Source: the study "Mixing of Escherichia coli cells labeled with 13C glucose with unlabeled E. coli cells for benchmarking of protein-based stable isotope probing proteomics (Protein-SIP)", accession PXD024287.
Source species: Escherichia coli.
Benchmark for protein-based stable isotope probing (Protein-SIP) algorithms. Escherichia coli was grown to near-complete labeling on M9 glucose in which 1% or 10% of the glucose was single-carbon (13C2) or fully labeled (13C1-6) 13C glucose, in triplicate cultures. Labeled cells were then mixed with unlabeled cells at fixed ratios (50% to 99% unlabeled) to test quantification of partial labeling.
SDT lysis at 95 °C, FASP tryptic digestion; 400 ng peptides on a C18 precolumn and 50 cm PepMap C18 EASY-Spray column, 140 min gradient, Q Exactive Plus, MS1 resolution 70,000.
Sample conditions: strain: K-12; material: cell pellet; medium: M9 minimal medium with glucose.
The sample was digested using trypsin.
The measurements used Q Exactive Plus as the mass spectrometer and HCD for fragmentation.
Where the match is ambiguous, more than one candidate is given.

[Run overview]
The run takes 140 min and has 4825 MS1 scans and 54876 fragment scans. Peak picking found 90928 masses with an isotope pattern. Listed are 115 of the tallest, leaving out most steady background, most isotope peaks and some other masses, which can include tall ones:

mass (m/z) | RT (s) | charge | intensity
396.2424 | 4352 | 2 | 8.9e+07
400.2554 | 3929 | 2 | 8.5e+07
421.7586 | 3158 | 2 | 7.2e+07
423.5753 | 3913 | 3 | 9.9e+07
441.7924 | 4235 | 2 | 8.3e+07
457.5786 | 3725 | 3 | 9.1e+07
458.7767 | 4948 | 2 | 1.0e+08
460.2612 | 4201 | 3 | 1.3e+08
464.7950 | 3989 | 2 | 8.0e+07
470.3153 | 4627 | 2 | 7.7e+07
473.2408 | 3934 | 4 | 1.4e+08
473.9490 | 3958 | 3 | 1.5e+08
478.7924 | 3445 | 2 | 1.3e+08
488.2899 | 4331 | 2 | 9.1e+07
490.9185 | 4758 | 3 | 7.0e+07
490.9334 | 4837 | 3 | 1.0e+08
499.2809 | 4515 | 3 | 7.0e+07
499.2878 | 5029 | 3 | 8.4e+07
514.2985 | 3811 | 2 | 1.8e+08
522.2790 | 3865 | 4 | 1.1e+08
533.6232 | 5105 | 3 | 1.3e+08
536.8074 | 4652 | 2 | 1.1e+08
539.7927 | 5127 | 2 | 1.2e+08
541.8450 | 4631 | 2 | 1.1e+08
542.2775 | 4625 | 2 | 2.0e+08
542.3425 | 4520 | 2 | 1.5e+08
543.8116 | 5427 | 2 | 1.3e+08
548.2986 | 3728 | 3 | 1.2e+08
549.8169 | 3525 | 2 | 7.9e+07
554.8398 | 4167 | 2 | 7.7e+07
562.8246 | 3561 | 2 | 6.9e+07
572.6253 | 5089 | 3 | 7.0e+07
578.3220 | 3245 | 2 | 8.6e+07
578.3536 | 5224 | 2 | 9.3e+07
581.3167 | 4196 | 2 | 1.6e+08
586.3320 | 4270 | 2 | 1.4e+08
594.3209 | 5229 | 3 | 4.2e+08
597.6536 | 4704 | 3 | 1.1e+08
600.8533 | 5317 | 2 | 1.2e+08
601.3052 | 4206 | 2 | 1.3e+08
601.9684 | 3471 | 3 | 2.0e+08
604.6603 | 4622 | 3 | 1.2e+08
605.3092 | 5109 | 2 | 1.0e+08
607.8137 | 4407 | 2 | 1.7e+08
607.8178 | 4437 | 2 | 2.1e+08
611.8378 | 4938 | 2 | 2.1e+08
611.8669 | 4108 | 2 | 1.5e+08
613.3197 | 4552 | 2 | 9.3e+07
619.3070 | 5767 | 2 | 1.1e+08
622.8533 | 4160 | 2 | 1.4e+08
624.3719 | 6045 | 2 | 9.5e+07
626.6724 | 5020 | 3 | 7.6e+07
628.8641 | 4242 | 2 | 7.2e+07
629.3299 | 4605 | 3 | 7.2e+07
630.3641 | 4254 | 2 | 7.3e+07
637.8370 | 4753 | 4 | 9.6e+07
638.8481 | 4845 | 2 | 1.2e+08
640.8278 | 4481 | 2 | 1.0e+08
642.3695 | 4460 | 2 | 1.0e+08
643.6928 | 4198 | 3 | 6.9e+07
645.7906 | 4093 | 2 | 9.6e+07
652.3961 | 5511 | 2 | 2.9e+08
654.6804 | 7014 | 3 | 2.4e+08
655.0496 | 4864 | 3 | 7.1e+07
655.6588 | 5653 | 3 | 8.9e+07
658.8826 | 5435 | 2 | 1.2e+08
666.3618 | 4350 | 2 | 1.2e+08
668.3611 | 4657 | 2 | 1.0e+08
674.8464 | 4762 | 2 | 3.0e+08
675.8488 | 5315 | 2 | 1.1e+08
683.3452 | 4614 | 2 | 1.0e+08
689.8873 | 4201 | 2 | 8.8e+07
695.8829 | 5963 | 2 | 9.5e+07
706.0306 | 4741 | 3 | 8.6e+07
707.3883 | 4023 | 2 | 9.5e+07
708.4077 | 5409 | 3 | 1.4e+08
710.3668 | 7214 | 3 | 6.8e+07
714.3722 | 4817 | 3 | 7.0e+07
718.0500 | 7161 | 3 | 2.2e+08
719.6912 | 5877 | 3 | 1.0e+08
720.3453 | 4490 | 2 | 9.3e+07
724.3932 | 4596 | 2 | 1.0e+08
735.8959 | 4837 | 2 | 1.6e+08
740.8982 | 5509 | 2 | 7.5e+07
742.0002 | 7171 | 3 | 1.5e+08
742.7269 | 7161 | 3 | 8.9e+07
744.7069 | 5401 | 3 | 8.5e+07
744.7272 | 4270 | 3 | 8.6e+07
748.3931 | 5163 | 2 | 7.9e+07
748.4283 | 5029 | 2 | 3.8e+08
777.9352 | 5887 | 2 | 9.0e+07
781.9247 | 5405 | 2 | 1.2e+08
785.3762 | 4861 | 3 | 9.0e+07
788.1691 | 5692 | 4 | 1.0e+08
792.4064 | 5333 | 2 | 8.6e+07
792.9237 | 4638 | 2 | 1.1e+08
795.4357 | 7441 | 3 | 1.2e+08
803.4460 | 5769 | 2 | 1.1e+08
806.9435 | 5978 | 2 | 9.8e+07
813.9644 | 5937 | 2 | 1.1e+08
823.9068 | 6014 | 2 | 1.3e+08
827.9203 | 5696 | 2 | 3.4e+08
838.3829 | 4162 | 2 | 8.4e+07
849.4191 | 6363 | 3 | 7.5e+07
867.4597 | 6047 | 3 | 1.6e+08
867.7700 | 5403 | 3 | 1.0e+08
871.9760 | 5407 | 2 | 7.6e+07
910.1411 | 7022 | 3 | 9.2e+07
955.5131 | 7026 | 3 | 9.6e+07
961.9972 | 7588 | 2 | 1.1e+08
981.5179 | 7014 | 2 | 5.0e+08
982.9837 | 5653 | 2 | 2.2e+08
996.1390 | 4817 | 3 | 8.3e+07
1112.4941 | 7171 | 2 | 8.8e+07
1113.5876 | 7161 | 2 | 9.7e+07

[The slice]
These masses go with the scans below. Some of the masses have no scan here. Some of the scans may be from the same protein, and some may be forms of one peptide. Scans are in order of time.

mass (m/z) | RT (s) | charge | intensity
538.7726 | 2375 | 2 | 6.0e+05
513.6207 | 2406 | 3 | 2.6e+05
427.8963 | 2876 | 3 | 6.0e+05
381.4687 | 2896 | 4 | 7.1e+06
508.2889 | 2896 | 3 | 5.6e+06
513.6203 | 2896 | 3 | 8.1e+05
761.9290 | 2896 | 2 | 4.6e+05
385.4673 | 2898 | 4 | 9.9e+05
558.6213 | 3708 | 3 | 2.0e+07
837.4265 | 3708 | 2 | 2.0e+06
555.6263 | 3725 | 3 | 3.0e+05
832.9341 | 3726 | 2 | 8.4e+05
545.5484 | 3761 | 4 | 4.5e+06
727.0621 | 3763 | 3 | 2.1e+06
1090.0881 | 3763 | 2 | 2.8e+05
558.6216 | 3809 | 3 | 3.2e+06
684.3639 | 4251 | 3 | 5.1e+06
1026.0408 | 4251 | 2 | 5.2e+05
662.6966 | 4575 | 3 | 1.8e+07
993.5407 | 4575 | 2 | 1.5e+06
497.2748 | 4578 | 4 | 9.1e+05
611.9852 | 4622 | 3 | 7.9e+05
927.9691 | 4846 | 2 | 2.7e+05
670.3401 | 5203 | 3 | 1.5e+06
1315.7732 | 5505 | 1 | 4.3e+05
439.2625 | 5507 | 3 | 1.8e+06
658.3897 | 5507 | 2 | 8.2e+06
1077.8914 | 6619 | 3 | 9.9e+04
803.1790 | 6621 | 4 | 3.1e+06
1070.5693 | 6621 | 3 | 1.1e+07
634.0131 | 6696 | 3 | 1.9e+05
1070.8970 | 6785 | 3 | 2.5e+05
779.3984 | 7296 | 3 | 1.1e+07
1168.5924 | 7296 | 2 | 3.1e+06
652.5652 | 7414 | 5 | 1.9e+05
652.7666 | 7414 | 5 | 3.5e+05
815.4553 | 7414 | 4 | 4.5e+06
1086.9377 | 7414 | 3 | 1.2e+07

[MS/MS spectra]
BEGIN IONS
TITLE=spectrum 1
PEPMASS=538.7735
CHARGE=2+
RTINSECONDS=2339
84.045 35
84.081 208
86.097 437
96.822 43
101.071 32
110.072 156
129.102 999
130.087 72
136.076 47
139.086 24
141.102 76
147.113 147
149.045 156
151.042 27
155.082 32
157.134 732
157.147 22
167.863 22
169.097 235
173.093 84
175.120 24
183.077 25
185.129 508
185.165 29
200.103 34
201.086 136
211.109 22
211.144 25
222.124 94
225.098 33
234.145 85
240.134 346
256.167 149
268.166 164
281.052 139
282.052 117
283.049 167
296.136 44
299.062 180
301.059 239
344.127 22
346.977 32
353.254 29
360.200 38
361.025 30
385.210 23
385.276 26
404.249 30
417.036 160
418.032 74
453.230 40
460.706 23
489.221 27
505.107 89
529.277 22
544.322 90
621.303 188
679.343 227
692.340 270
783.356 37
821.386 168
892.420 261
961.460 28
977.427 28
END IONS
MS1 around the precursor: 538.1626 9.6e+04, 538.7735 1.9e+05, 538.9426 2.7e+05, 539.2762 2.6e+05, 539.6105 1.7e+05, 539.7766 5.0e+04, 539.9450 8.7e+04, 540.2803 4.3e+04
Fragment annotation: 147.113 (y1 +K), 404.249 (y4 +SAV), 621.303 (y6 +GC[Carbamidomethyl]), 692.340 (y7 +A), 821.386 (y8 +E), 892.420 (y9 +A), 185.129 (b2 +AL), 256.167 (b3 +A), 385.210 (b4 +E), 129.102 (y1-H2O), 130.087 (y1-NH3), 157.134 (a2), 84.045 (imm E-H2O), 84.081 (imm K-NH3), 86.097 (imm L/I)
Proposed peptide: ALAEAGC[Carbamidomethyl]SAVK
Conf.: 99%

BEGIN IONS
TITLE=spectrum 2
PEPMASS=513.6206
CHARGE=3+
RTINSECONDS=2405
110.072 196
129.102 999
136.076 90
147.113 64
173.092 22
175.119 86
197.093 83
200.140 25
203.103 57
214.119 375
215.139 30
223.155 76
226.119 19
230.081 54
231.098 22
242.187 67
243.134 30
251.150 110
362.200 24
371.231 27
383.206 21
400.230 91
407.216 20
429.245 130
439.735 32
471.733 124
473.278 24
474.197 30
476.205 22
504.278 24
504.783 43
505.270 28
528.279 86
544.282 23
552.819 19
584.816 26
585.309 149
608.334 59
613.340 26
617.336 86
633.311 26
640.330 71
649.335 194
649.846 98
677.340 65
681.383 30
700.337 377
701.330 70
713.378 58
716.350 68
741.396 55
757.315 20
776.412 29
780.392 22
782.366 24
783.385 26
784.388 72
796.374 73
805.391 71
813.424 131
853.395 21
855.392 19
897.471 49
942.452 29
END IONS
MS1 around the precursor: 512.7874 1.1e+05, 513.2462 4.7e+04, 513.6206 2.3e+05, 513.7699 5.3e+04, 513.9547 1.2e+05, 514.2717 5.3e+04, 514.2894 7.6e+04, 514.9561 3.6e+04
Fragment annotation: 175.119 (y1 +R), 677.340 (y6), 805.391 (y7 +Q), 942.452 (y8 +H), 471.733 (y8 2+), 528.279 (y9 2+ +I), 584.816 (y10 2+ +I), 649.335 (y11 2+ +E), 713.378 (y12 2+ +K), 242.187 (b2 +LK), 371.231 (b3 +E), 613.340 (y6-CH4SO), 741.396 (y7-CH4SO), 439.735 (y8-CH4SO 2+), 552.819 (y10-CH4SO 2+), 640.330 (y11-H2O 2+), 681.383 (y12-CH4SO 2+), 617.336 (b11-H2O 2+), 110.072 (imm H)
Proposed peptide: LKEIIHQQM[Oxidation]GGLR
Conf.: 99%

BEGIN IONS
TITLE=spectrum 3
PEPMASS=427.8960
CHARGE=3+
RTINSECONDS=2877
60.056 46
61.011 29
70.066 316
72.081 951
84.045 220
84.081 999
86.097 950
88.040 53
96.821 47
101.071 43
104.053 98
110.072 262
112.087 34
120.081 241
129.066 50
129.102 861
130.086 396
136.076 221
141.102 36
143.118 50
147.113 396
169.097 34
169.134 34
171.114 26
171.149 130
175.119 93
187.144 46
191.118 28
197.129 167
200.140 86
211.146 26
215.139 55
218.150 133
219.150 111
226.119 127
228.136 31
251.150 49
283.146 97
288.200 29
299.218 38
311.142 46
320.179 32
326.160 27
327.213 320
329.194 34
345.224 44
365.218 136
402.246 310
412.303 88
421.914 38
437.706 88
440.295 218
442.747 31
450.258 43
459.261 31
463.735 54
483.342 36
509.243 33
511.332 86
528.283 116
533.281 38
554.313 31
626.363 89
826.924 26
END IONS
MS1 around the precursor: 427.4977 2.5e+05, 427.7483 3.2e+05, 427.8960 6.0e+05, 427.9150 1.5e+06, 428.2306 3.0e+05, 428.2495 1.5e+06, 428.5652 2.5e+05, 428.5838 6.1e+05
Fragment annotation: 175.119 (y1 +R), 288.200 (y2 +L), 345.224 (y3 +G), 402.246 (y4 +G), 533.281 (y5 +M), 463.735 (y8 2+ +HQQ), 215.139 (a2), 228.136 (internal GGL), 84.045 (imm E-H2O), 86.097 (imm L/I), 101.071 (imm Q), 104.053 (imm M), 110.072 (imm H), 112.087 (imm R-NH3)
Proposed peptide: EIIHQQMGGLR
Conf.: 65%
Likely also present: RVALADKYFAK/3 at m/z 427.92, with 147.113 (y1), 218.150 (y2), 327.213 (b3), 365.218 (y3), 440.295 (b4), 511.332 (b5), 528.283 (y4), 626.363 (b6)

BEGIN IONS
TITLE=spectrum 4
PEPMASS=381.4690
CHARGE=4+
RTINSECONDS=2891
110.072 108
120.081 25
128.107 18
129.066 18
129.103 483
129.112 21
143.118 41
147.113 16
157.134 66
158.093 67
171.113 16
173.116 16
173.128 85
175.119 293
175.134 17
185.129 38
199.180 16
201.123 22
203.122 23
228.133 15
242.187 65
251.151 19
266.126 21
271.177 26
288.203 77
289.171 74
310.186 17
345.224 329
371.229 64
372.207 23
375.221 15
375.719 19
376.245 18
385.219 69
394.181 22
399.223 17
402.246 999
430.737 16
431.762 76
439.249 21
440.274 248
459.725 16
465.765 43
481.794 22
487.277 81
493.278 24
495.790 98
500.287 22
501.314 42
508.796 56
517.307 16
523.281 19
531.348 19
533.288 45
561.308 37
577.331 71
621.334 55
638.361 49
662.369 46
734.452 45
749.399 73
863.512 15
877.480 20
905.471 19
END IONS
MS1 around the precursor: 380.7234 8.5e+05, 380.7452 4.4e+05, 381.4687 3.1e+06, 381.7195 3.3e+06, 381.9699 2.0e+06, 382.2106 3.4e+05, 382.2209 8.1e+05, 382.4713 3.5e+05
Against scan 2, the neutral mass is about 15.99 Da lighter. The peaks in common include scan 2's b2, b3 and y1.
Fragment annotation: 175.119 (y1 +R), 288.203 (y2 +L), 345.224 (y3 +G), 173.116 (y3 2+), 402.246 (y4 +G), 533.288 (y5 +M), 242.187 (b2 +LK), 371.229 (b3 +E), 734.452 (b6 +IIH), 431.762 (b7 2+ +Q), 495.790 (b8 2+ +Q), 561.308 (b9 2+ +M), 158.093 (y1-NH3), 271.177 (y2-NH3), 385.219 (y4-NH3), 487.277 (b8-NH3 2+), 143.118 (internal GL-CO), 171.113 (internal GL), 228.133 (internal GGL), 251.151 (internal IH), 266.126 (internal HQ), 394.181 (internal HQQ), 493.278 (internal EIIH), 110.072 (imm H), 129.112 (imm R)
Proposed peptide: LKEIIHQQMGGLR
Conf.: 99%

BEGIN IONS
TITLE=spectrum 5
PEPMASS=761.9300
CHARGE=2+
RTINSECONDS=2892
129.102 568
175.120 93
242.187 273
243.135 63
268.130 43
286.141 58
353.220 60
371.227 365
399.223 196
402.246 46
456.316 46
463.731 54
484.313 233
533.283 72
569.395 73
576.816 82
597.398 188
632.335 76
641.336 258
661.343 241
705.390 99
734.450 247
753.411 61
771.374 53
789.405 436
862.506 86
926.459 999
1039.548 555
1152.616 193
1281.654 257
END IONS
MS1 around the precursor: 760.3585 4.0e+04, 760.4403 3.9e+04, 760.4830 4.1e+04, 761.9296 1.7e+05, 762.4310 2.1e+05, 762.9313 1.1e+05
The same neutral mass as scan 4, at another charge and at about the same time. Recurring here: scan 4's b2, b3, b6, y1, y4 and y5.
Fragment annotation: 175.120 (y1 +R), 402.246 (y4 +GGL), 533.283 (y5 +M), 661.343 (y6 +Q), 789.405 (y7 +Q), 926.459 (y8 +H), 463.731 (y8 2+), 1039.548 (y9 +I), 1152.616 (y10 +I), 576.816 (y10 2+), 1281.654 (y11 +E), 641.336 (y11 2+), 705.390 (y12 2+ +K), 242.187 (b2 +LK), 371.227 (b3 +E), 484.313 (b4 +I), 597.398 (b5 +I), 734.450 (b6 +H), 862.506 (b7 +Q), 632.335 (y11-H2O 2+), 353.220 (b3-H2O), 456.316 (a4), 753.411 (precursor-NH3 2+), 243.135 (internal EI)
Proposed peptide: LKEIIHQQMGGLR
Conf.: 99%

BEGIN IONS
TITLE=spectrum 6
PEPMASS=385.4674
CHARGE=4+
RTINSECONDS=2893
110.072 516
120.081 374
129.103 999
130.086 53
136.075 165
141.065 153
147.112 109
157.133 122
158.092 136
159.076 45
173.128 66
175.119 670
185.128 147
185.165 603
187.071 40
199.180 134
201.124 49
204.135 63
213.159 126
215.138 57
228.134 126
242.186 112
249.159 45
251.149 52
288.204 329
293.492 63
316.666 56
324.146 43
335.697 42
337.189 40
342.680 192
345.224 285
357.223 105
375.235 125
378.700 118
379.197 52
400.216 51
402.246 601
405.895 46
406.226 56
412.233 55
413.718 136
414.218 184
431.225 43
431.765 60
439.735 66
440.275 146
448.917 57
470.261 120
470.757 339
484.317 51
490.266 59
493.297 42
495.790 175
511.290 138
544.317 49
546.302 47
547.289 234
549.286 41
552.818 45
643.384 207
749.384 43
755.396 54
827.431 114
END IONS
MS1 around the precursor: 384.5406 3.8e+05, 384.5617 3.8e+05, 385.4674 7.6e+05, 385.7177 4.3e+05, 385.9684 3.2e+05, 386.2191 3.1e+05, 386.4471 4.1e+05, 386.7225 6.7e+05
Against scan 4, the neutral mass is about 15.99 Da heavier. Recurring here: that scan's b2, b7 2+, b8 2+, y1, y2, y3 and y4. Moved by the same mass: that scan's y5 to 549.286.
Fragment annotation: 175.119 (y1 +R), 288.204 (y2 +L), 345.224 (y3 +G), 402.246 (y4 +G), 549.286 (y5 +M[Oxidation]), 242.186 (b2 +LK), 484.317 (b4 +EI), 431.765 (b7 2+ +IHQ), 495.790 (b8 2+ +Q), 158.092 (y1-NH3), 228.134 (internal GGL), 110.072 (imm H)
Proposed peptide: LKEIIHQQM[Oxidation]GGLR
Conf.: 99%

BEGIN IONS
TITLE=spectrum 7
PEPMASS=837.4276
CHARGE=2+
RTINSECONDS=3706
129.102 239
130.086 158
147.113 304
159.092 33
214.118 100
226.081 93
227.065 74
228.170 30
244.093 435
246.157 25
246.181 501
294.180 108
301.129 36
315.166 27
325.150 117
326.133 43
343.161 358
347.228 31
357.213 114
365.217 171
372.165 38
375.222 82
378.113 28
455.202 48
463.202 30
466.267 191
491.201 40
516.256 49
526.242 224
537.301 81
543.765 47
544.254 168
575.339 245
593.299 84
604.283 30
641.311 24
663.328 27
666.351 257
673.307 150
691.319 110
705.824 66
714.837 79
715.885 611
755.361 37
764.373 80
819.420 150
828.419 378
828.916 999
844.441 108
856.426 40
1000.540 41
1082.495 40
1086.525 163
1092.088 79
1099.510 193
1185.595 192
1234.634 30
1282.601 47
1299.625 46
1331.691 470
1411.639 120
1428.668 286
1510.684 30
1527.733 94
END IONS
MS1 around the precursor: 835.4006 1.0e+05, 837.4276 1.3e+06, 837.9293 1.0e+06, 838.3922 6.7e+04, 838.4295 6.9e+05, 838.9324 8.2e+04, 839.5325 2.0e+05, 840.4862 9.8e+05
Fragment annotation: 147.113 (y1 +K), 246.181 (y2 +V), 375.222 (y3 +E), 575.339 (y5 +TV), 844.441 (y8 +PGD), 1000.540 (y9 +R), 1234.634 (y11 +SF), 1331.691 (y12 +P), 666.351 (y12 2+), 715.885 (y13 2+ +V), 244.093 (b2 +QD), 343.161 (b3 +V), 1099.510 (b10), 1299.625 (b12 +TV), 1428.668 (b13 +E), 714.837 (b13 2+), 1527.733 (b14 +V), 764.373 (b14 2+), 129.102 (y1-H2O), 130.086 (y1-NH3), 228.170 (y2-H2O), 357.213 (y3-H2O), 226.081 (b2-H2O), 227.065 (b2-NH3), 325.150 (b3-H2O), 326.133 (b3-NH3), 1082.495 (b10-NH3), 1282.601 (b12-NH3), 641.311 (b12-H2O 2+), 1411.639 (b13-NH3), 705.824 (b13-H2O 2+), 755.361 (b14-H2O 2+), 315.166 (a3), 828.419 (precursor-H2O 2+), 828.916 (precursor-NH3 2+)
Proposed peptide: QDVPSFRPGDTVEVK
Conf.: 99%

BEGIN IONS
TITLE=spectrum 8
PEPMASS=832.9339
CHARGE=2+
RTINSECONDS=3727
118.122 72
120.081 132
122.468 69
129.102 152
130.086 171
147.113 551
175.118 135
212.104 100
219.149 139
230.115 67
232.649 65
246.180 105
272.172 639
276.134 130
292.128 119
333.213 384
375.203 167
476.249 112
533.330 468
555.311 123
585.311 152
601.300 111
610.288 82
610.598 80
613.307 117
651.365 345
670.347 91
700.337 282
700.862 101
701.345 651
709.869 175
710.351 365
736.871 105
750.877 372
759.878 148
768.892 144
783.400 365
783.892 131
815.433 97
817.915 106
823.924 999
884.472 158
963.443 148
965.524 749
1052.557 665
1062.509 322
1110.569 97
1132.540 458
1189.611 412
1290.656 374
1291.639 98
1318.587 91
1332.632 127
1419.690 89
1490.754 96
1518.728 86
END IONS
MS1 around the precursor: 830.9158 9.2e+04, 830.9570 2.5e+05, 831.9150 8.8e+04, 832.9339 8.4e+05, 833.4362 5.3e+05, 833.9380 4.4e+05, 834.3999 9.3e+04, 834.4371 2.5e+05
Fragment annotation: 147.113 (y1 +K), 246.180 (y2 +V), 333.213 (y3 +S), 533.330 (y5 +SI), 670.347 (y6 +D[Cation:Na]), 965.524 (y9 +PVV), 1052.557 (y10 +S), 1189.611 (y11 +H), 1290.656 (y12 +T), 709.869 (y13 2+ +Q), 783.400 (y14 2+ +F), 375.203 (b3 +VFQ), 476.249 (b4 +T), 613.307 (b5 +H), 700.337 (b6 +S), 1132.540 (b10), 610.288 (b11 2+ +S), 1332.632 (b12 +I), 1419.690 (b13 +S), 710.351 (b13 2+), 759.878 (b14 2+ +V), 129.102 (y1-H2O), 130.086 (y1-NH3), 700.862 (y13-H2O 2+), 701.345 (b13-H2O 2+), 750.877 (b14-H2O 2+), 219.149 (a2), 585.311 (a5), 823.924 (precursor-H2O 2+), 212.104 (internal QT-H2O), 230.115 (internal QT), 276.134 (internal FQ), 120.081 (imm F)
Proposed peptide: VFQTHSPVVDSISVK plus a sodium ion in place of a proton (+21.982 Da), site not determined
Conf.: 90%

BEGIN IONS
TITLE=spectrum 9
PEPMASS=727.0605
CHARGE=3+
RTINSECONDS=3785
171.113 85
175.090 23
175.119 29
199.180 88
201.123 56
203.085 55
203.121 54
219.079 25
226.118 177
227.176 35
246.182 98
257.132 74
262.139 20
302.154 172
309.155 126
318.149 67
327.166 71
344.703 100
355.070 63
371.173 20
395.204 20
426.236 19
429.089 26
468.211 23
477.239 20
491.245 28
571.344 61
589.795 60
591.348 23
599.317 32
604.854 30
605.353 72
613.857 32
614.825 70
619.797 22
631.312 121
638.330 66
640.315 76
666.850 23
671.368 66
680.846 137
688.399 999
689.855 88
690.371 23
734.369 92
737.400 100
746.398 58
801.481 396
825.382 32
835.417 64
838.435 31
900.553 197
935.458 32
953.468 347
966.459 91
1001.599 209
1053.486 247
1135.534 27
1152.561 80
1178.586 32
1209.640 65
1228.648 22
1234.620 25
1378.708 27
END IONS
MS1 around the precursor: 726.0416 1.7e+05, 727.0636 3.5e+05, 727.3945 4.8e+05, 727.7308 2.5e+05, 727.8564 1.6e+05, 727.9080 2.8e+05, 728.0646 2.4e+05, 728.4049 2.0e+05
Fragment annotation: 175.119 (y1 +R), 591.348 (y5), 688.399 (y6 +P), 344.703 (y6 2+), 801.481 (y7 +L), 900.553 (y8 +V), 1001.599 (y9 +T), 613.857 (y11 2+ +PQ), 671.368 (y12 2+ +D), 395.204 (b3 +KHE), 638.330 (b6 +SGV), 737.400 (b7 +V), 838.435 (b8 +T), 953.468 (b9 +D), 477.239 (b9 2+), 1178.586 (b11 +PQ), 589.795 (b11 2+), 640.315 (b12 2+ +T), 1378.708 (b13 +V), 689.855 (b13 2+), 746.398 (b14 2+ +L), 604.854 (y11-H2O 2+), 605.353 (y11-NH3 2+), 935.458 (b9-H2O), 631.312 (b12-H2O 2+), 680.846 (b13-H2O 2+), 201.123 (internal VT), 226.118 (internal PQ), 309.155 (internal PQT-H2O), 327.166 (internal PQT), 426.236 (internal PQTV)
Proposed peptide: KHESGVVTDPQTVLPTTTLR
Conf.: 99%

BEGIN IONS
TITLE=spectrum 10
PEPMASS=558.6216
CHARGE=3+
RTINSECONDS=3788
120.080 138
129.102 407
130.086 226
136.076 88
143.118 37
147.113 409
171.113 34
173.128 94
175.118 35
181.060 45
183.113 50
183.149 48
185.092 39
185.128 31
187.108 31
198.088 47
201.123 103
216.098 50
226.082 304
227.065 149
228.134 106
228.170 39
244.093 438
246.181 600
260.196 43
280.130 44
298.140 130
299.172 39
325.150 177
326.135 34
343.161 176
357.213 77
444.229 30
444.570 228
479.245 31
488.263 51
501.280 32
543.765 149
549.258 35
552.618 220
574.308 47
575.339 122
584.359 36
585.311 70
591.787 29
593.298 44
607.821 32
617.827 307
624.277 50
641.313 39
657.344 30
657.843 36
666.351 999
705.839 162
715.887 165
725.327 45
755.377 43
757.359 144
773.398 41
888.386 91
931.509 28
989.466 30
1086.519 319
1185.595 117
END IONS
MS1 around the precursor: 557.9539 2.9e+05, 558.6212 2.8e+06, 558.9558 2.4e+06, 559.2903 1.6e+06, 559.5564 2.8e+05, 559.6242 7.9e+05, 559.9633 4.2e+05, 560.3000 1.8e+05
Same neutral mass as scan 7, at another charge. Shared peaks include scan 7's b2, b3, y1, y2, y5, y12 2+ and y13 2+.
Fragment annotation: 147.113 (y1 +K), 246.181 (y2 +V), 575.339 (y5 +TVE), 574.308 (y10 2+), 617.827 (y11 2+ +S), 666.351 (y12 2+ +P), 444.570 (y12 3+), 715.887 (y13 2+ +V), 773.398 (y14 2+ +D), 244.093 (b2 +QD), 343.161 (b3 +V), 129.102 (y1-H2O), 130.086 (y1-NH3), 228.170 (y2-H2O), 357.213 (y3-H2O), 657.344 (y12-H2O 2+), 657.843 (y12-NH3 2+), 226.082 (b2-H2O), 227.065 (b2-NH3), 325.150 (b3-H2O), 326.135 (b3-NH3), 641.313 (b12-H2O 2+), 705.839 (b13-H2O 2+), 755.377 (b14-H2O 2+), 216.098 (a2), 552.618 (precursor-H2O 3+), 173.128 (internal TV-CO), 183.113 (internal TV-H2O), 185.092 (internal PS), 201.123 (internal TV), 488.263 (internal PSFR), 585.311 (internal PSFRP), 120.080 (imm F)
Proposed peptide: QDVPSFRPGDTVEVK
Conf.: 99%

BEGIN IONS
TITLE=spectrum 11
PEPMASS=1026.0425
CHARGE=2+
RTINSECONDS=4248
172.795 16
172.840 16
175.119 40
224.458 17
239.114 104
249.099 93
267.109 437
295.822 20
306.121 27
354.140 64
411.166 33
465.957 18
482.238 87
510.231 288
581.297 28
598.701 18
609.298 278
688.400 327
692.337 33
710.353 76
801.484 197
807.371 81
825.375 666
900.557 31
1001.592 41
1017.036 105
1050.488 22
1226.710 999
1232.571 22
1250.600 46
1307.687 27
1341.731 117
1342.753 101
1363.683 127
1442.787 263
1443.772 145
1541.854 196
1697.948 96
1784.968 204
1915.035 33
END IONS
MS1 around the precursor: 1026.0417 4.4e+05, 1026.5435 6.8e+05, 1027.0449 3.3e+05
Relative to scan 9, this peptide measures about 128.09 Da lighter. Recurring here: scan 9's y1, y6, y7, y8 and y9. Moved by the same mass: scan 9's b3 to 267.109 (b2 here), b6 to 510.231 (b5 here), b7 to 609.298 (b6 here), b8 to 710.353 (b7 here), b9 to 825.375 (b8 here).
Fragment annotation: 175.119 (y1 +R), 688.400 (y6), 801.484 (y7 +L), 900.557 (y8 +V), 1001.592 (y9 +T), 1226.710 (y11 +PQ), 1341.731 (y12 +D), 1442.787 (y13 +T), 1541.854 (y14 +V), 1697.948 (y16 +GV), 1784.968 (y17 +S), 267.109 (b2 +HE), 354.140 (b3 +S), 411.166 (b4 +G), 510.231 (b5 +V), 609.298 (b6 +V), 710.353 (b7 +T), 825.375 (b8 +D), 1050.488 (b10 +PQ), 1250.600 (b12 +TV), 1363.683 (b13 +L), 249.099 (b2-H2O), 692.337 (b7-H2O), 807.371 (b8-H2O), 239.114 (a2), 482.238 (a5), 1017.036 (precursor-H2O 2+)
Proposed peptide: HESGVVTDPQTVLPTTTLR
Conf.: 99%

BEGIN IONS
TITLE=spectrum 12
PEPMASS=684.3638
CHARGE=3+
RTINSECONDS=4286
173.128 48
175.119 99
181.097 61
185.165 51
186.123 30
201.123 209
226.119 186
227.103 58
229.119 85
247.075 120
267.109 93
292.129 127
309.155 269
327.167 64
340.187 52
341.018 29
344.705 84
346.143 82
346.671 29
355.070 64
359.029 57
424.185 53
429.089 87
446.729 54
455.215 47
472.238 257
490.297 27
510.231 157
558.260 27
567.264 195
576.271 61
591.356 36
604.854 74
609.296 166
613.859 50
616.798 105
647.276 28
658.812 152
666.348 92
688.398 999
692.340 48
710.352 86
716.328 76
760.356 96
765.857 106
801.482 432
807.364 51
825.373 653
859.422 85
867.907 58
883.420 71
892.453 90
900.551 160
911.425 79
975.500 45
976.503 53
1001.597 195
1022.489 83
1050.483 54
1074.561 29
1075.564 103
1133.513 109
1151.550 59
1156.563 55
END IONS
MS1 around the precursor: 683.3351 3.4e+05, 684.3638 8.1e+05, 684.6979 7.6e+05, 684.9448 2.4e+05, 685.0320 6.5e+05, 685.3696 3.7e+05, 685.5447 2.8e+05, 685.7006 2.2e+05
Same neutral mass as scan 11, at another charge. The peaks in common include scan 11's b7, b8, b10, y1, y6, y7, y8 and y9.
Fragment annotation: 175.119 (y1 +R), 490.297 (y4 +TTL), 688.398 (y6 +PT), 344.705 (y6 2+), 801.482 (y7 +L), 900.551 (y8 +V), 1001.597 (y9 +T), 613.859 (y11 2+ +PQ), 267.109 (b2 +HE), 510.231 (b5 +SGV), 609.296 (b6 +V), 710.352 (b7 +T), 825.373 (b8 +D), 1050.483 (b10 +PQ), 576.271 (b11 2+ +T), 186.123 (y3-H2O 2+), 604.854 (y11-H2O 2+), 692.340 (b7-H2O), 346.671 (b7-H2O 2+), 807.364 (b8-H2O), 1133.513 (b11-H2O), 567.264 (b11-H2O 2+), 616.798 (b12-H2O 2+), 1022.489 (a10), 173.128 (internal VT-CO), 201.123 (internal VT), 226.119 (internal PQ), 309.155 (internal PQT-H2O), 327.167 (internal PQT)
Proposed peptide: HESGVVTDPQTVLPTTTLR
Conf.: 99%

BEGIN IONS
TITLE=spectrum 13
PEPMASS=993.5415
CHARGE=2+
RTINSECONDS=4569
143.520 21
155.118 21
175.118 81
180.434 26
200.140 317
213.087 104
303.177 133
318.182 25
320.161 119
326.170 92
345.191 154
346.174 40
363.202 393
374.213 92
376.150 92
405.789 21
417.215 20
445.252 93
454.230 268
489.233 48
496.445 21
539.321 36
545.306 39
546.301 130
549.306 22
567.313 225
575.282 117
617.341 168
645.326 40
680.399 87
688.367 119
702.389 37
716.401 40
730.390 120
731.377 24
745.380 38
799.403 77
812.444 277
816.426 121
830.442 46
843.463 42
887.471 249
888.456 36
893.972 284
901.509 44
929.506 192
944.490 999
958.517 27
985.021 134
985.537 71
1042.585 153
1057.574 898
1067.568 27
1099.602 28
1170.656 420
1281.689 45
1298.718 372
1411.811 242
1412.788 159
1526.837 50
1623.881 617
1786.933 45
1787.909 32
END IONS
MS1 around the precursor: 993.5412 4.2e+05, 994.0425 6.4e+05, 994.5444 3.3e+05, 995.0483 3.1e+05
Fragment annotation: 175.118 (y1 +R), 303.177 (y3 +GA), 374.213 (y4 +A), 445.252 (y5 +A), 546.301 (y6 +T), 617.341 (y7 +A), 716.401 (y8 +V), 830.442 (y9 +N), 887.471 (y10 +G), 944.490 (y11 +G), 1057.574 (y12 +I), 1170.656 (y13 +I), 1298.718 (y14 +Q), 1411.811 (y15 +L), 1526.837 (y16 +D), 1623.881 (y17 +P), 812.444 (y17 2+), 1786.933 (y18 +Y), 893.972 (y18 2+), 200.140 (b2 +AK), 363.202 (b3 +Y), 575.282 (b5 +PD), 688.367 (b6 +L), 816.426 (b7 +Q), 929.506 (b8 +I), 1042.585 (b9 +I), 1099.602 (b10 +G), 1281.689 (y14-NH3), 345.191 (b3-H2O), 346.174 (b3-NH3), 799.403 (b7-NH3), 901.509 (a8), 985.021 (precursor-NH3 2+), 213.087 (internal PD), 326.170 (internal PDL), 376.150 (internal YPD), 454.230 (internal PDLQ), 489.233 (internal YPDL), 567.313 (internal PDLQI), 680.399 (internal PDLQII)
Proposed peptide: AKYPDLQIIGGNVATAAGAR
Conf.: 99%

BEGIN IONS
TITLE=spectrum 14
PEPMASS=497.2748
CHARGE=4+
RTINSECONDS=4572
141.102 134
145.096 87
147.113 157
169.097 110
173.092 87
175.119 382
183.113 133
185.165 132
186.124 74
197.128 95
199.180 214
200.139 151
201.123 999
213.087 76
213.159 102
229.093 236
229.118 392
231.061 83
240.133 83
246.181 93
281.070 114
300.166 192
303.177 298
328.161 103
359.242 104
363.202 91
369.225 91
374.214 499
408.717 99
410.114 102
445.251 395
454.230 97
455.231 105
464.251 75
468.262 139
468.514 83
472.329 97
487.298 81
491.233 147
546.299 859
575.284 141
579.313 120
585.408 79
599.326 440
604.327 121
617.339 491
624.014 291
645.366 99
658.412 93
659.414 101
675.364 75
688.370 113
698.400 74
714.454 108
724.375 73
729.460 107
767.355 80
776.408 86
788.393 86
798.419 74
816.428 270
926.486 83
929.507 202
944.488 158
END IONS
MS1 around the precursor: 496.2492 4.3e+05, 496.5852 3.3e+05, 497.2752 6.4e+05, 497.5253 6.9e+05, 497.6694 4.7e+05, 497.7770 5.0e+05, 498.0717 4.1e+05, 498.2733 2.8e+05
Same neutral mass as scan 13, in a different charge state and at about the same time. The peaks in common include scan 13's b8, y1, y3, y4, y5, y6, y7 and y11.
Fragment annotation: 175.119 (y1 +R), 303.177 (y3 +GA), 374.214 (y4 +A), 445.251 (y5 +A), 546.299 (y6 +T), 617.339 (y7 +A), 944.488 (y11), 200.139 (b2 +AK), 363.202 (b3 +Y), 575.284 (b5 +PD), 688.370 (b6 +L), 816.428 (b7 +Q), 408.717 (b7 2+), 929.507 (b8 +I), 599.326 (y7-H2O), 300.166 (y7-H2O 2+), 698.400 (y8-H2O), 926.486 (y11-H2O), 183.113 (b2-NH3), 798.419 (b7-H2O), 145.096 (internal AT-CO), 173.092 (internal AT), 201.123 (internal DL-CO), 213.087 (internal PD), 229.093 (internal GGN), 229.118 (internal DL), 328.161 (internal GGNV), 454.230 (internal PDLQ)
Proposed peptide: AKYPDLQIIGGNVATAAGAR
Conf.: 99%

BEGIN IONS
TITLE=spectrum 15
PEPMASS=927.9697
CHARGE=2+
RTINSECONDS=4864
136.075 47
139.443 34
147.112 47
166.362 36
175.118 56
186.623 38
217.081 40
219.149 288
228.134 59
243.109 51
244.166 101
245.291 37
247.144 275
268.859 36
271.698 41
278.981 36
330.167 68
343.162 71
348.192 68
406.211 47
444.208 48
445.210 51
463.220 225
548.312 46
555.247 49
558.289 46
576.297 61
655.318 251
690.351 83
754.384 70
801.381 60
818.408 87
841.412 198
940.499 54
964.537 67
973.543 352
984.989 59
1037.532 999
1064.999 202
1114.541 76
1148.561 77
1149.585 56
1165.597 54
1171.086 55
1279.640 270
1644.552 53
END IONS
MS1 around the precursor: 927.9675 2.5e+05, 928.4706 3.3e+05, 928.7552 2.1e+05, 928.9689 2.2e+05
Fragment annotation: 147.112 (y1 +K), 244.166 (y2 +P), 655.318 (y5 +YM[Oxidation]T), 754.384 (y6 +V), 841.412 (y7 +S), 940.499 (y8 +V), 1037.532 (y9 +P), 1165.597 (y10 +Q), 1279.640 (y11 +N), 247.144 (b2 +FV), 348.192 (b3 +T), 463.220 (b4 +D), 576.297 (b5 +L), 690.351 (b6 +N), 818.408 (b7 +Q), 973.543 (y9-CH4SO), 1148.561 (y10-NH3), 445.210 (b4-H2O), 558.289 (b5-H2O), 801.381 (b7-NH3), 219.149 (a2), 548.312 (a5), 217.081 (internal TD), 228.134 (internal LN), 243.109 (internal NQ), 330.167 (internal TDL), 343.162 (internal DLN), 444.208 (internal TDLN), 136.075 (imm Y)
Proposed peptide: FVTDLNQPVSVYM[Oxidation]TPK
Conf.: 99%

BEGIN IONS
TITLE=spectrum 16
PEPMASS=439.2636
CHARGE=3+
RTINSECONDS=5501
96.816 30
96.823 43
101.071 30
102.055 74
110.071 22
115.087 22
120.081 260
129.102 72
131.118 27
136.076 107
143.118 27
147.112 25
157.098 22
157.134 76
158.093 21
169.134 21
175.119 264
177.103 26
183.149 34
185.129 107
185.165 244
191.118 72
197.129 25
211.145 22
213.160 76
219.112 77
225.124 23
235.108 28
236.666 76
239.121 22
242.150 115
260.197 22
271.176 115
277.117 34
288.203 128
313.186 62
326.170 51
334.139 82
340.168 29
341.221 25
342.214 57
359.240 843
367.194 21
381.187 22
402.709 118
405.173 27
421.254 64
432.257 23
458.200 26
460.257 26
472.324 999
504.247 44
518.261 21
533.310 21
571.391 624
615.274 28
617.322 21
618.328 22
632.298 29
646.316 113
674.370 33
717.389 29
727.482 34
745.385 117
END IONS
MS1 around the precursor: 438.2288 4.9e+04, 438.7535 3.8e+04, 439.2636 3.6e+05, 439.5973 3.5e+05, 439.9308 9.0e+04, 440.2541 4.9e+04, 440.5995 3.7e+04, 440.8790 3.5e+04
Fragment annotation: 175.119 (y1 +R), 288.203 (y2 +I), 359.240 (y3 +A), 472.324 (y4 +I), 236.666 (y4 2+), 571.391 (y5 +V), 727.482 (y7 +GV), 242.150 (b2 +LQ), 313.186 (b3 +A), 460.257 (b4 +F), 646.316 (b6 +EG), 745.385 (b7 +V), 158.093 (y1-NH3), 271.176 (y2-NH3), 342.214 (y3-NH3), 225.124 (b2-NH3), 432.257 (a4), 618.328 (a6), 717.389 (a7), 129.102 (internal GV-CO), 157.098 (internal GV), 157.134 (internal IA-CO), 185.129 (internal IA), 185.165 (internal VI-CO), 191.118 (internal AF-CO), 213.160 (internal VI), 219.112 (internal AF), 277.117 (internal FE), 334.139 (internal FEG), 405.173 (internal AFEG), 101.071 (imm Q), 102.055 (imm E), 120.081 (imm F)
Proposed peptide: LQAFEGVVIAIR
Conf.: 99%

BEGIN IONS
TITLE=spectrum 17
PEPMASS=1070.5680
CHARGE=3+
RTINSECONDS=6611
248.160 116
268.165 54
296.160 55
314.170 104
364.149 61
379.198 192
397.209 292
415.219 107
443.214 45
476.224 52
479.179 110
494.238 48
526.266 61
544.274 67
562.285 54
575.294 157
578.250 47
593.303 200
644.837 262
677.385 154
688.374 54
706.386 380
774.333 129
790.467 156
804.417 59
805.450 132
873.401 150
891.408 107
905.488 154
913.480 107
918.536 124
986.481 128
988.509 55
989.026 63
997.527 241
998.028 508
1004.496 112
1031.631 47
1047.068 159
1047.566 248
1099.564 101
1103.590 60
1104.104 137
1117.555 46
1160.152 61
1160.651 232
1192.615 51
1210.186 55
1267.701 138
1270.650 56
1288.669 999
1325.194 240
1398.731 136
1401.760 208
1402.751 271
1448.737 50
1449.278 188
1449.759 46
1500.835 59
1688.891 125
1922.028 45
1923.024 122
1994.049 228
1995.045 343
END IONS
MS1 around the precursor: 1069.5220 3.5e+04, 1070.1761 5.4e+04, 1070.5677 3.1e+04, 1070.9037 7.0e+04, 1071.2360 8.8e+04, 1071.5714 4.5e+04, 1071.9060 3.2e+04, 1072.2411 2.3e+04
Fragment annotation: 248.160 (y2 +TK), 677.385 (y6), 790.467 (y7 +L), 905.488 (y8 +D), 1288.669 (y12), 644.837 (y12 2+), 1401.760 (y13 +L), 1500.835 (y14 +V), 1688.891 (y16 +ST), 913.480 (y17 2+ +H), 1994.049 (y19 +PA), 997.527 (y19 2+), 1047.068 (y20 2+ +V), 1103.590 (y21 2+ +L), 1160.152 (y22 2+ +L), 314.170 (b3 +EAL), 415.219 (b4 +T), 562.285 (b5 +F), 891.408 (b8 +DDV), 1004.496 (b9 +L), 1922.028 (b18), 1270.650 (y12-H2O), 988.509 (y19-H2O 2+), 989.026 (y19-NH3 2+), 296.160 (b3-H2O), 397.209 (b4-H2O), 544.274 (b5-H2O), 774.333 (b7-H2O), 873.401 (b8-H2O), 986.481 (b9-H2O), 1099.564 (b10-H2O), 268.165 (internal VPA), 364.149 (internal TFD), 443.214 (internal DDVL), 479.179 (internal TFDD), 494.238 (internal PAHST), 593.303 (internal PAHSTV), 998.028 (y19 2+ M+1), 1047.566 (y20 2+ M+1), 1402.751 (y13 M+1), 1995.045 (y19 M+1)
Proposed peptide: EALTFDDVLLVPAHSTVLPNTADLSTQLTK
Conf.: 99%

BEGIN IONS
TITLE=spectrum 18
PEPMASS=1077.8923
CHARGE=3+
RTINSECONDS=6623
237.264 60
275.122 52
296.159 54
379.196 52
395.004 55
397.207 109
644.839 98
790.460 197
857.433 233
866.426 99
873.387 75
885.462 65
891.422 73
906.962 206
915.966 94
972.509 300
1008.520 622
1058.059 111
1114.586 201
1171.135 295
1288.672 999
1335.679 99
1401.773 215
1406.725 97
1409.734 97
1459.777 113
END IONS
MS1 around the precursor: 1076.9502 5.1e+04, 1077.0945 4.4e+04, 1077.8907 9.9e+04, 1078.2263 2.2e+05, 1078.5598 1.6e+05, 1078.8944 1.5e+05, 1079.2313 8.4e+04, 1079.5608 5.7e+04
Fragment annotation: no assignments
Proposed peptide: unidentified

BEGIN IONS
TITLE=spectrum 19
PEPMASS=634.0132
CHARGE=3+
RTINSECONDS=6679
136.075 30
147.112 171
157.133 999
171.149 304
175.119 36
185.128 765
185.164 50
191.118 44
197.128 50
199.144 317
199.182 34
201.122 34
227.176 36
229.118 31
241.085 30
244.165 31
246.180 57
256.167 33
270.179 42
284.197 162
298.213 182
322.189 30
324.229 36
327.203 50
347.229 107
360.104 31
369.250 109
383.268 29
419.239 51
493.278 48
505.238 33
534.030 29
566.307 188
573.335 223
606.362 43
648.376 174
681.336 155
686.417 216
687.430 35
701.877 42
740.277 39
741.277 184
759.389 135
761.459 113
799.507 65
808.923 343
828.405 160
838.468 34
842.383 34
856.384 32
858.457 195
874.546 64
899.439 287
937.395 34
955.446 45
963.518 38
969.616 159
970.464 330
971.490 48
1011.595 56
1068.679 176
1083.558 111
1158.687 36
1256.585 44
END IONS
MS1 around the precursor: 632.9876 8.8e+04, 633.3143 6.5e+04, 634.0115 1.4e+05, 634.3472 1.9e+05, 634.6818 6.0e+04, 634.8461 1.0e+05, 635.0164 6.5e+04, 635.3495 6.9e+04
Fragment annotation: 147.112 (y1 +K), 246.180 (y2 +V), 347.229 (y3 +T), 648.376 (y6 +GMI), 761.459 (y7 +I), 874.546 (y8 +L), 1011.595 (y9 +H), 701.877 (y12 2+ +DEF), 759.389 (y13 2+ +D), 808.923 (y14 2+ +V), 858.457 (y15 2+ +V), 185.128 (b2 +AL), 284.197 (b3 +V), 383.268 (b4 +V), 157.133 (a2), 171.149 (internal VV-CO), 199.144 (internal VV), 199.182 (internal LI-CO), 201.122 (internal TV), 227.176 (internal LI), 360.104 (internal DDE)
Proposed peptide: ALVVDDEFHLIGMITVK
Conf.: 99%
Likely also present: ALLAAFDFPFR/2 at m/z 634.35, with 175.119 (y1), 298.213 (b3), 322.189 (y2), 369.250 (b4), 419.239 (y3), 566.307 (y4), 681.336 (y5), 828.405 (y6), 899.439 (y7), 1083.558 (y9)

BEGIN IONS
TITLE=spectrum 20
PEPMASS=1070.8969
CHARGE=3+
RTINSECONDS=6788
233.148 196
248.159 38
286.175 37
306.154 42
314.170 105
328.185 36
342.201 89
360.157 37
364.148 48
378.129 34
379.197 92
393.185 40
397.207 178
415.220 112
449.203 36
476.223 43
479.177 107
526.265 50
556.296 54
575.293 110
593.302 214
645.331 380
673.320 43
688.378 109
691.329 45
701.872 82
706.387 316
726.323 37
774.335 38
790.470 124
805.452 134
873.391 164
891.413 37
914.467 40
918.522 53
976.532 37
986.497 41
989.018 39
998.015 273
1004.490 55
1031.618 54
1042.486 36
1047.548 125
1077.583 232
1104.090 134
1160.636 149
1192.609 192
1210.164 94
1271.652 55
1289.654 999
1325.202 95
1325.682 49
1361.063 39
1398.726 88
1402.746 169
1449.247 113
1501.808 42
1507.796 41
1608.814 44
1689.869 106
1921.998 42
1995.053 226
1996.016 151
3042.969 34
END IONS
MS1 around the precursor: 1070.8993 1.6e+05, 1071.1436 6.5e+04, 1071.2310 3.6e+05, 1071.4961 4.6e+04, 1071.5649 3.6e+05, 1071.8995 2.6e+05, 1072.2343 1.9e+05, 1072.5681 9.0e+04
Compared with scan 17, this peptide measures about 0.99 Da heavier. Recurring here: that scan's b3, b4, b8, b9, b18, y2 and y7. Shifted by that mass, divided by the ion's charge: that scan's y12 to 1289.654, y12 2+ to 645.331, y13 to 1402.746, y14 to 1501.808, y16 to 1689.869.
Fragment annotation: 248.159 (y2 +TK), 790.470 (y7), 976.532 (y9 +AD), 1077.583 (y10 +T), 1192.609 (y11 +N[Deamidated]), 1289.654 (y12 +P), 645.331 (y12 2+), 1402.746 (y13 +L), 701.872 (y13 2+), 1501.808 (y14 +V), 1689.869 (y16 +ST), 1995.053 (y19 +PAH), 998.015 (y19 2+), 1047.548 (y20 2+ +V), 1104.090 (y21 2+ +L), 1160.636 (y22 2+ +L), 1210.164 (y23 2+ +V), 1325.202 (y25 2+ +DD), 1398.726 (y26 2+ +F), 1449.247 (y27 2+ +T), 314.170 (b3 +EAL), 415.220 (b4 +T), 891.413 (b8), 1004.490 (b9 +L), 1608.814 (b15), 1921.998 (b18 +TVL), 1271.652 (y12-H2O), 989.018 (y19-H2O 2+), 397.207 (b4-H2O), 774.335 (b7-H2O), 873.391 (b8-H2O), 986.497 (b9-H2O), 286.175 (a3), 306.154 (internal PAH), 328.185 (internal DVL), 364.148 (internal TFD), 378.129 (internal FDD), 393.185 (internal PAHS), 479.177 (internal TFDD), 593.302 (internal PAHSTV)
Proposed peptide: EALTFDDVLLVPAHSTVLPN[Deamidated]TADLSTQLTK
Conf.: 99%

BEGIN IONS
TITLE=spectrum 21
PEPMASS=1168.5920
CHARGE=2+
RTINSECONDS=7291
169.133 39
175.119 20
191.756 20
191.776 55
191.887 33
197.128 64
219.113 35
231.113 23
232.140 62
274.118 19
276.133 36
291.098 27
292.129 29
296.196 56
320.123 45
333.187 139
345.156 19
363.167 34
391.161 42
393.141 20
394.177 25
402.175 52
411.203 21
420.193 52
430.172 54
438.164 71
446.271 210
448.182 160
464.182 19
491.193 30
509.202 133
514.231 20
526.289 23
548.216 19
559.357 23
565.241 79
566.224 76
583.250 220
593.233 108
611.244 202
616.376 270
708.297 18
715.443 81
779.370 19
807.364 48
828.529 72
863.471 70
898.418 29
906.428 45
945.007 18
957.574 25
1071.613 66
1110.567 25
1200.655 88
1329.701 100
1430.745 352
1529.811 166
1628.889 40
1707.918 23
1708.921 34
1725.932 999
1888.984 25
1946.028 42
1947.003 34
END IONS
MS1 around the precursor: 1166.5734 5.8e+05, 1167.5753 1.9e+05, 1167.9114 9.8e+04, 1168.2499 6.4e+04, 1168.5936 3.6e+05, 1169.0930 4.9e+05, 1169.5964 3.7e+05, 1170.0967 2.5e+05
Fragment annotation: 175.119 (y1 +R), 232.140 (y2 +G), 333.187 (y3 +T), 446.271 (y4 +I), 559.357 (y5 +I), 616.376 (y6 +G), 715.443 (y7 +V), 828.529 (y8 +L), 957.574 (y9 +E), 1071.613 (y10 +N), 1200.655 (y11 +E), 1329.701 (y12 +E), 1430.745 (y13 +T), 1529.811 (y14 +V), 1628.889 (y15 +V), 1725.932 (y16 +P), 863.471 (y16 2+), 1888.984 (y17 +Y), 945.007 (y17 2+), 1946.028 (y18 +G), 320.123 (b3 +N[Deamidated]GF), 391.161 (b4 +A), 448.182 (b5 +G), 611.244 (b6 +Y), 708.297 (b7 +P), 807.364 (b8 +V), 906.428 (b9 +V), 1707.918 (y16-H2O), 1708.921 (y16-NH3), 430.172 (b5-H2O), 593.233 (b6-H2O), 292.129 (a3), 363.167 (a4), 583.250 (a6), 779.370 (a8), 169.133 (internal PV-CO), 197.128 (internal PV), 219.113 (internal FA), 276.133 (internal GFA), 296.196 (internal PVV), 526.289 (internal PVVTE)
Proposed peptide: N[Deamidated]GFAGYPVVTEENELVGIITGR
Conf.: 98%

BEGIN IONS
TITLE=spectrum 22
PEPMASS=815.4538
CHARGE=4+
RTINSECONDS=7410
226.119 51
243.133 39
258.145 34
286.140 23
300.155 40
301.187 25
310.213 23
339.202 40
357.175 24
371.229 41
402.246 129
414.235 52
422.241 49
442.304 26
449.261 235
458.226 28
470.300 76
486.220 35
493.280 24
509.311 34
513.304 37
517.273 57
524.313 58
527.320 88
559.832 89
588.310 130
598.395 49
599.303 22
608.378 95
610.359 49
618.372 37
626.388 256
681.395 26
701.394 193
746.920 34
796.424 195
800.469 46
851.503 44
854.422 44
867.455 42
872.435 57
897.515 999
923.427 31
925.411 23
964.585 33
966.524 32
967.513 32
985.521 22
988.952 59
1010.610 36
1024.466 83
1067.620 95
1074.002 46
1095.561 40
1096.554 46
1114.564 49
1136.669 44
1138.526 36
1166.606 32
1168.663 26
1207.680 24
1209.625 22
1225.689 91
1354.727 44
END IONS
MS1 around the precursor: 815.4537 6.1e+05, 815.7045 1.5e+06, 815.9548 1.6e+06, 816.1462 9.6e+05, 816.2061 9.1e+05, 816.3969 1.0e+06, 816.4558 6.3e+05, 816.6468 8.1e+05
Fragment annotation: 402.246 (y4), 517.273 (y5 +D), 588.310 (y6 +A), 701.394 (y7 +I), 800.469 (y8 +V), 897.515 (y9 +P), 449.261 (y9 2+), 1067.620 (y11 +GI), 1168.663 (y12 +T), 1225.689 (y13 +G), 1354.727 (y14 +E), 371.229 (b4), 470.300 (b5 +V), 527.320 (b6 +G), 626.388 (b7 +V), 851.503 (b9 +PQ), 964.585 (b10 +I), 1136.669 (b12 +TA), 1207.680 (y13-H2O), 509.311 (b6-H2O), 608.378 (b7-H2O), 442.304 (a5), 598.395 (a7), 226.119 (internal PQ), 243.133 (internal LE), 258.145 (internal VTG), 286.140 (internal VAD), 300.155 (internal AVE), 310.213 (internal IPV), 339.202 (internal PQI), 357.175 (internal AVAD), 414.235 (internal QITA), 610.359 (internal PQITAV)
Proposed peptide: IVTGVGVPQITAVADAVEALEGTGIPVIADGGIR
Conf.: 99%

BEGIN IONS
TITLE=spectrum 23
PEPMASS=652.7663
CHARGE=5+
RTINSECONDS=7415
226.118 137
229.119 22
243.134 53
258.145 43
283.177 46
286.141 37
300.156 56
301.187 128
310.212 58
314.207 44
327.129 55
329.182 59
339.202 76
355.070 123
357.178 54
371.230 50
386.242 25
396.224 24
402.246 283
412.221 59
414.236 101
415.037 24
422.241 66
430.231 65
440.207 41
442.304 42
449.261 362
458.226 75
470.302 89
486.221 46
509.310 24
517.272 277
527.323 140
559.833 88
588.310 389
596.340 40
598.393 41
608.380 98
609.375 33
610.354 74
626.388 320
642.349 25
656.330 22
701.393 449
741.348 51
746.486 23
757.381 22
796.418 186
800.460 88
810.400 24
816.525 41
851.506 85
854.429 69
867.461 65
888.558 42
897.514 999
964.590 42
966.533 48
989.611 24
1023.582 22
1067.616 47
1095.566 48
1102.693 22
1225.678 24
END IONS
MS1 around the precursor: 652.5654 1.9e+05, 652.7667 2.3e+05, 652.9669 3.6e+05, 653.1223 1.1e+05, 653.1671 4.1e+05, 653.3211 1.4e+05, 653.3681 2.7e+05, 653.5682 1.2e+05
Fragment annotation: 402.246 (y4), 517.272 (y5 +D), 588.310 (y6 +A), 701.393 (y7 +I), 800.460 (y8 +V), 897.514 (y9 +P), 449.261 (y9 2+), 1067.616 (y11 +GI), 1225.678 (y13 +GT), 314.207 (b3 +IVT), 371.230 (b4 +G), 470.302 (b5 +V), 527.323 (b6 +G), 626.388 (b7 +V), 851.506 (b9 +PQ), 964.590 (b10 +I), 286.141 (y6-NH3 2+), 509.310 (b6-H2O), 608.380 (b7-H2O), 442.304 (a5), 598.393 (a7), 226.118 (internal PQ), 229.119 (internal VE), 243.134 (internal LE), 258.145 (internal VTG), 300.156 (internal AVE), 310.212 (internal IPV), 329.182 (internal GTGI), 339.202 (internal PQI), 357.178 (internal AVAD), 414.236 (internal QITA), 610.354 (internal PQITAV)
Proposed peptide: IVTGVGVPQITAVADAVEALEGTGIPVIADGGIR selected as M+1
Conf.: 90%

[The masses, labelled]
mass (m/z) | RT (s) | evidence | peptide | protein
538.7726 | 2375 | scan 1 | ALAEAGC[Carbamidomethyl]SAVK | guaB
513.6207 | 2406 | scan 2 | LKEIIHQQM[Oxidation]GGLR | guaB
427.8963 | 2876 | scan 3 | EIIHQQMGGLR (uncertain) | guaB, if the peptide is right
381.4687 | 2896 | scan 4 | LKEIIHQQMGGLR | guaB
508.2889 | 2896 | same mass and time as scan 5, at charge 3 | LKEIIHQQMGGLR | guaB
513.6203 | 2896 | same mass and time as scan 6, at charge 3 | LKEIIHQQM[Oxidation]GGLR | guaB
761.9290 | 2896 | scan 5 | LKEIIHQQMGGLR | guaB
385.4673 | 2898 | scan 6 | LKEIIHQQM[Oxidation]GGLR | guaB
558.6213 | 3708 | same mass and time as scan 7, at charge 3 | QDVPSFRPGDTVEVK | rplS
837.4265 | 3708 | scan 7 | QDVPSFRPGDTVEVK | rplS
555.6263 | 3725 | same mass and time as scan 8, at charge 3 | VFQTHSPVVDSISVK plus a sodium ion in place of a proton (+21.982 Da), site not determined | rplS
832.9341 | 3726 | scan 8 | VFQTHSPVVDSISVK, carrying a sodium ion in place of a proton (+21.982 Da) at an undetermined site | rplS
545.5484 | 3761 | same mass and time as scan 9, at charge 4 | KHESGVVTDPQTVLPTTTLR | guaB
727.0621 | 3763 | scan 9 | KHESGVVTDPQTVLPTTTLR | guaB
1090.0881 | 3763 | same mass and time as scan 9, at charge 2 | KHESGVVTDPQTVLPTTTLR | guaB
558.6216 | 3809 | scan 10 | QDVPSFRPGDTVEVK | rplS
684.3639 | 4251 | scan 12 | HESGVVTDPQTVLPTTTLR | guaB
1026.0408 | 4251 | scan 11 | HESGVVTDPQTVLPTTTLR | guaB
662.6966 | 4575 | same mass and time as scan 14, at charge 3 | AKYPDLQIIGGNVATAAGAR | guaB
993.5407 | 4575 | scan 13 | AKYPDLQIIGGNVATAAGAR | guaB
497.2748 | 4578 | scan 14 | AKYPDLQIIGGNVATAAGAR | guaB
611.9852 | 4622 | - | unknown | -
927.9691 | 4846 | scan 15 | FVTDLNQPVSVYM[Oxidation]TPK | guaB
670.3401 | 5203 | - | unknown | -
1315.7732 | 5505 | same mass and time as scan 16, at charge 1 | LQAFEGVVIAIR | rplS
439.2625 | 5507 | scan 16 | LQAFEGVVIAIR | rplS
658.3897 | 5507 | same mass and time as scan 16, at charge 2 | LQAFEGVVIAIR | rplS
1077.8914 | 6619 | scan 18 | unknown | -
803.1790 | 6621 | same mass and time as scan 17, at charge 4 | EALTFDDVLLVPAHSTVLPNTADLSTQLTK | guaB
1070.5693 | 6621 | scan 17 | EALTFDDVLLVPAHSTVLPNTADLSTQLTK | guaB
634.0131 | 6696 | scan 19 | ALVVDDEFHLIGMITVK | guaB
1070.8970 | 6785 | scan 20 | EALTFDDVLLVPAHSTVLPN[Deamidated]TADLSTQLTK | guaB
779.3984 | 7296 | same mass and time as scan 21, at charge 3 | N[Deamidated]GFAGYPVVTEENELVGIITGR | guaB
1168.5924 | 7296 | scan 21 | N[Deamidated]GFAGYPVVTEENELVGIITGR | guaB
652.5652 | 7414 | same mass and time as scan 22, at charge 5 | IVTGVGVPQITAVADAVEALEGTGIPVIADGGIR | guaB
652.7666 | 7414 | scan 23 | IVTGVGVPQITAVADAVEALEGTGIPVIADGGIR selected as M+1 | guaB
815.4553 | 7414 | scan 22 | IVTGVGVPQITAVADAVEALEGTGIPVIADGGIR | guaB
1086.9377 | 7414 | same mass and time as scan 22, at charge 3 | IVTGVGVPQITAVADAVEALEGTGIPVIADGGIR | guaB

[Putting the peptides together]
- Scans 1, 2, 4, 5, 6, 9, 11, 12, 13, 14, 15, 17, 19, 20, 21, 22 and 23: 10 peptides of Inosine-5'-monophosphate dehydrogenase (guaB, P0ADG8). These scans cover residues 7-36, 88-107, 116-137, 141-156, 183-199, 266-296, 309-342 and 427-439 of its 488 residues. Scan 3 may belong here too.
- Scans 7, 8, 10 and 16: 3 peptides of Large ribosomal subunit protein bL19 (rplS, P0A7K8). These scans cover residues 15-29, 40-51 and 73-87 of its 115 residues.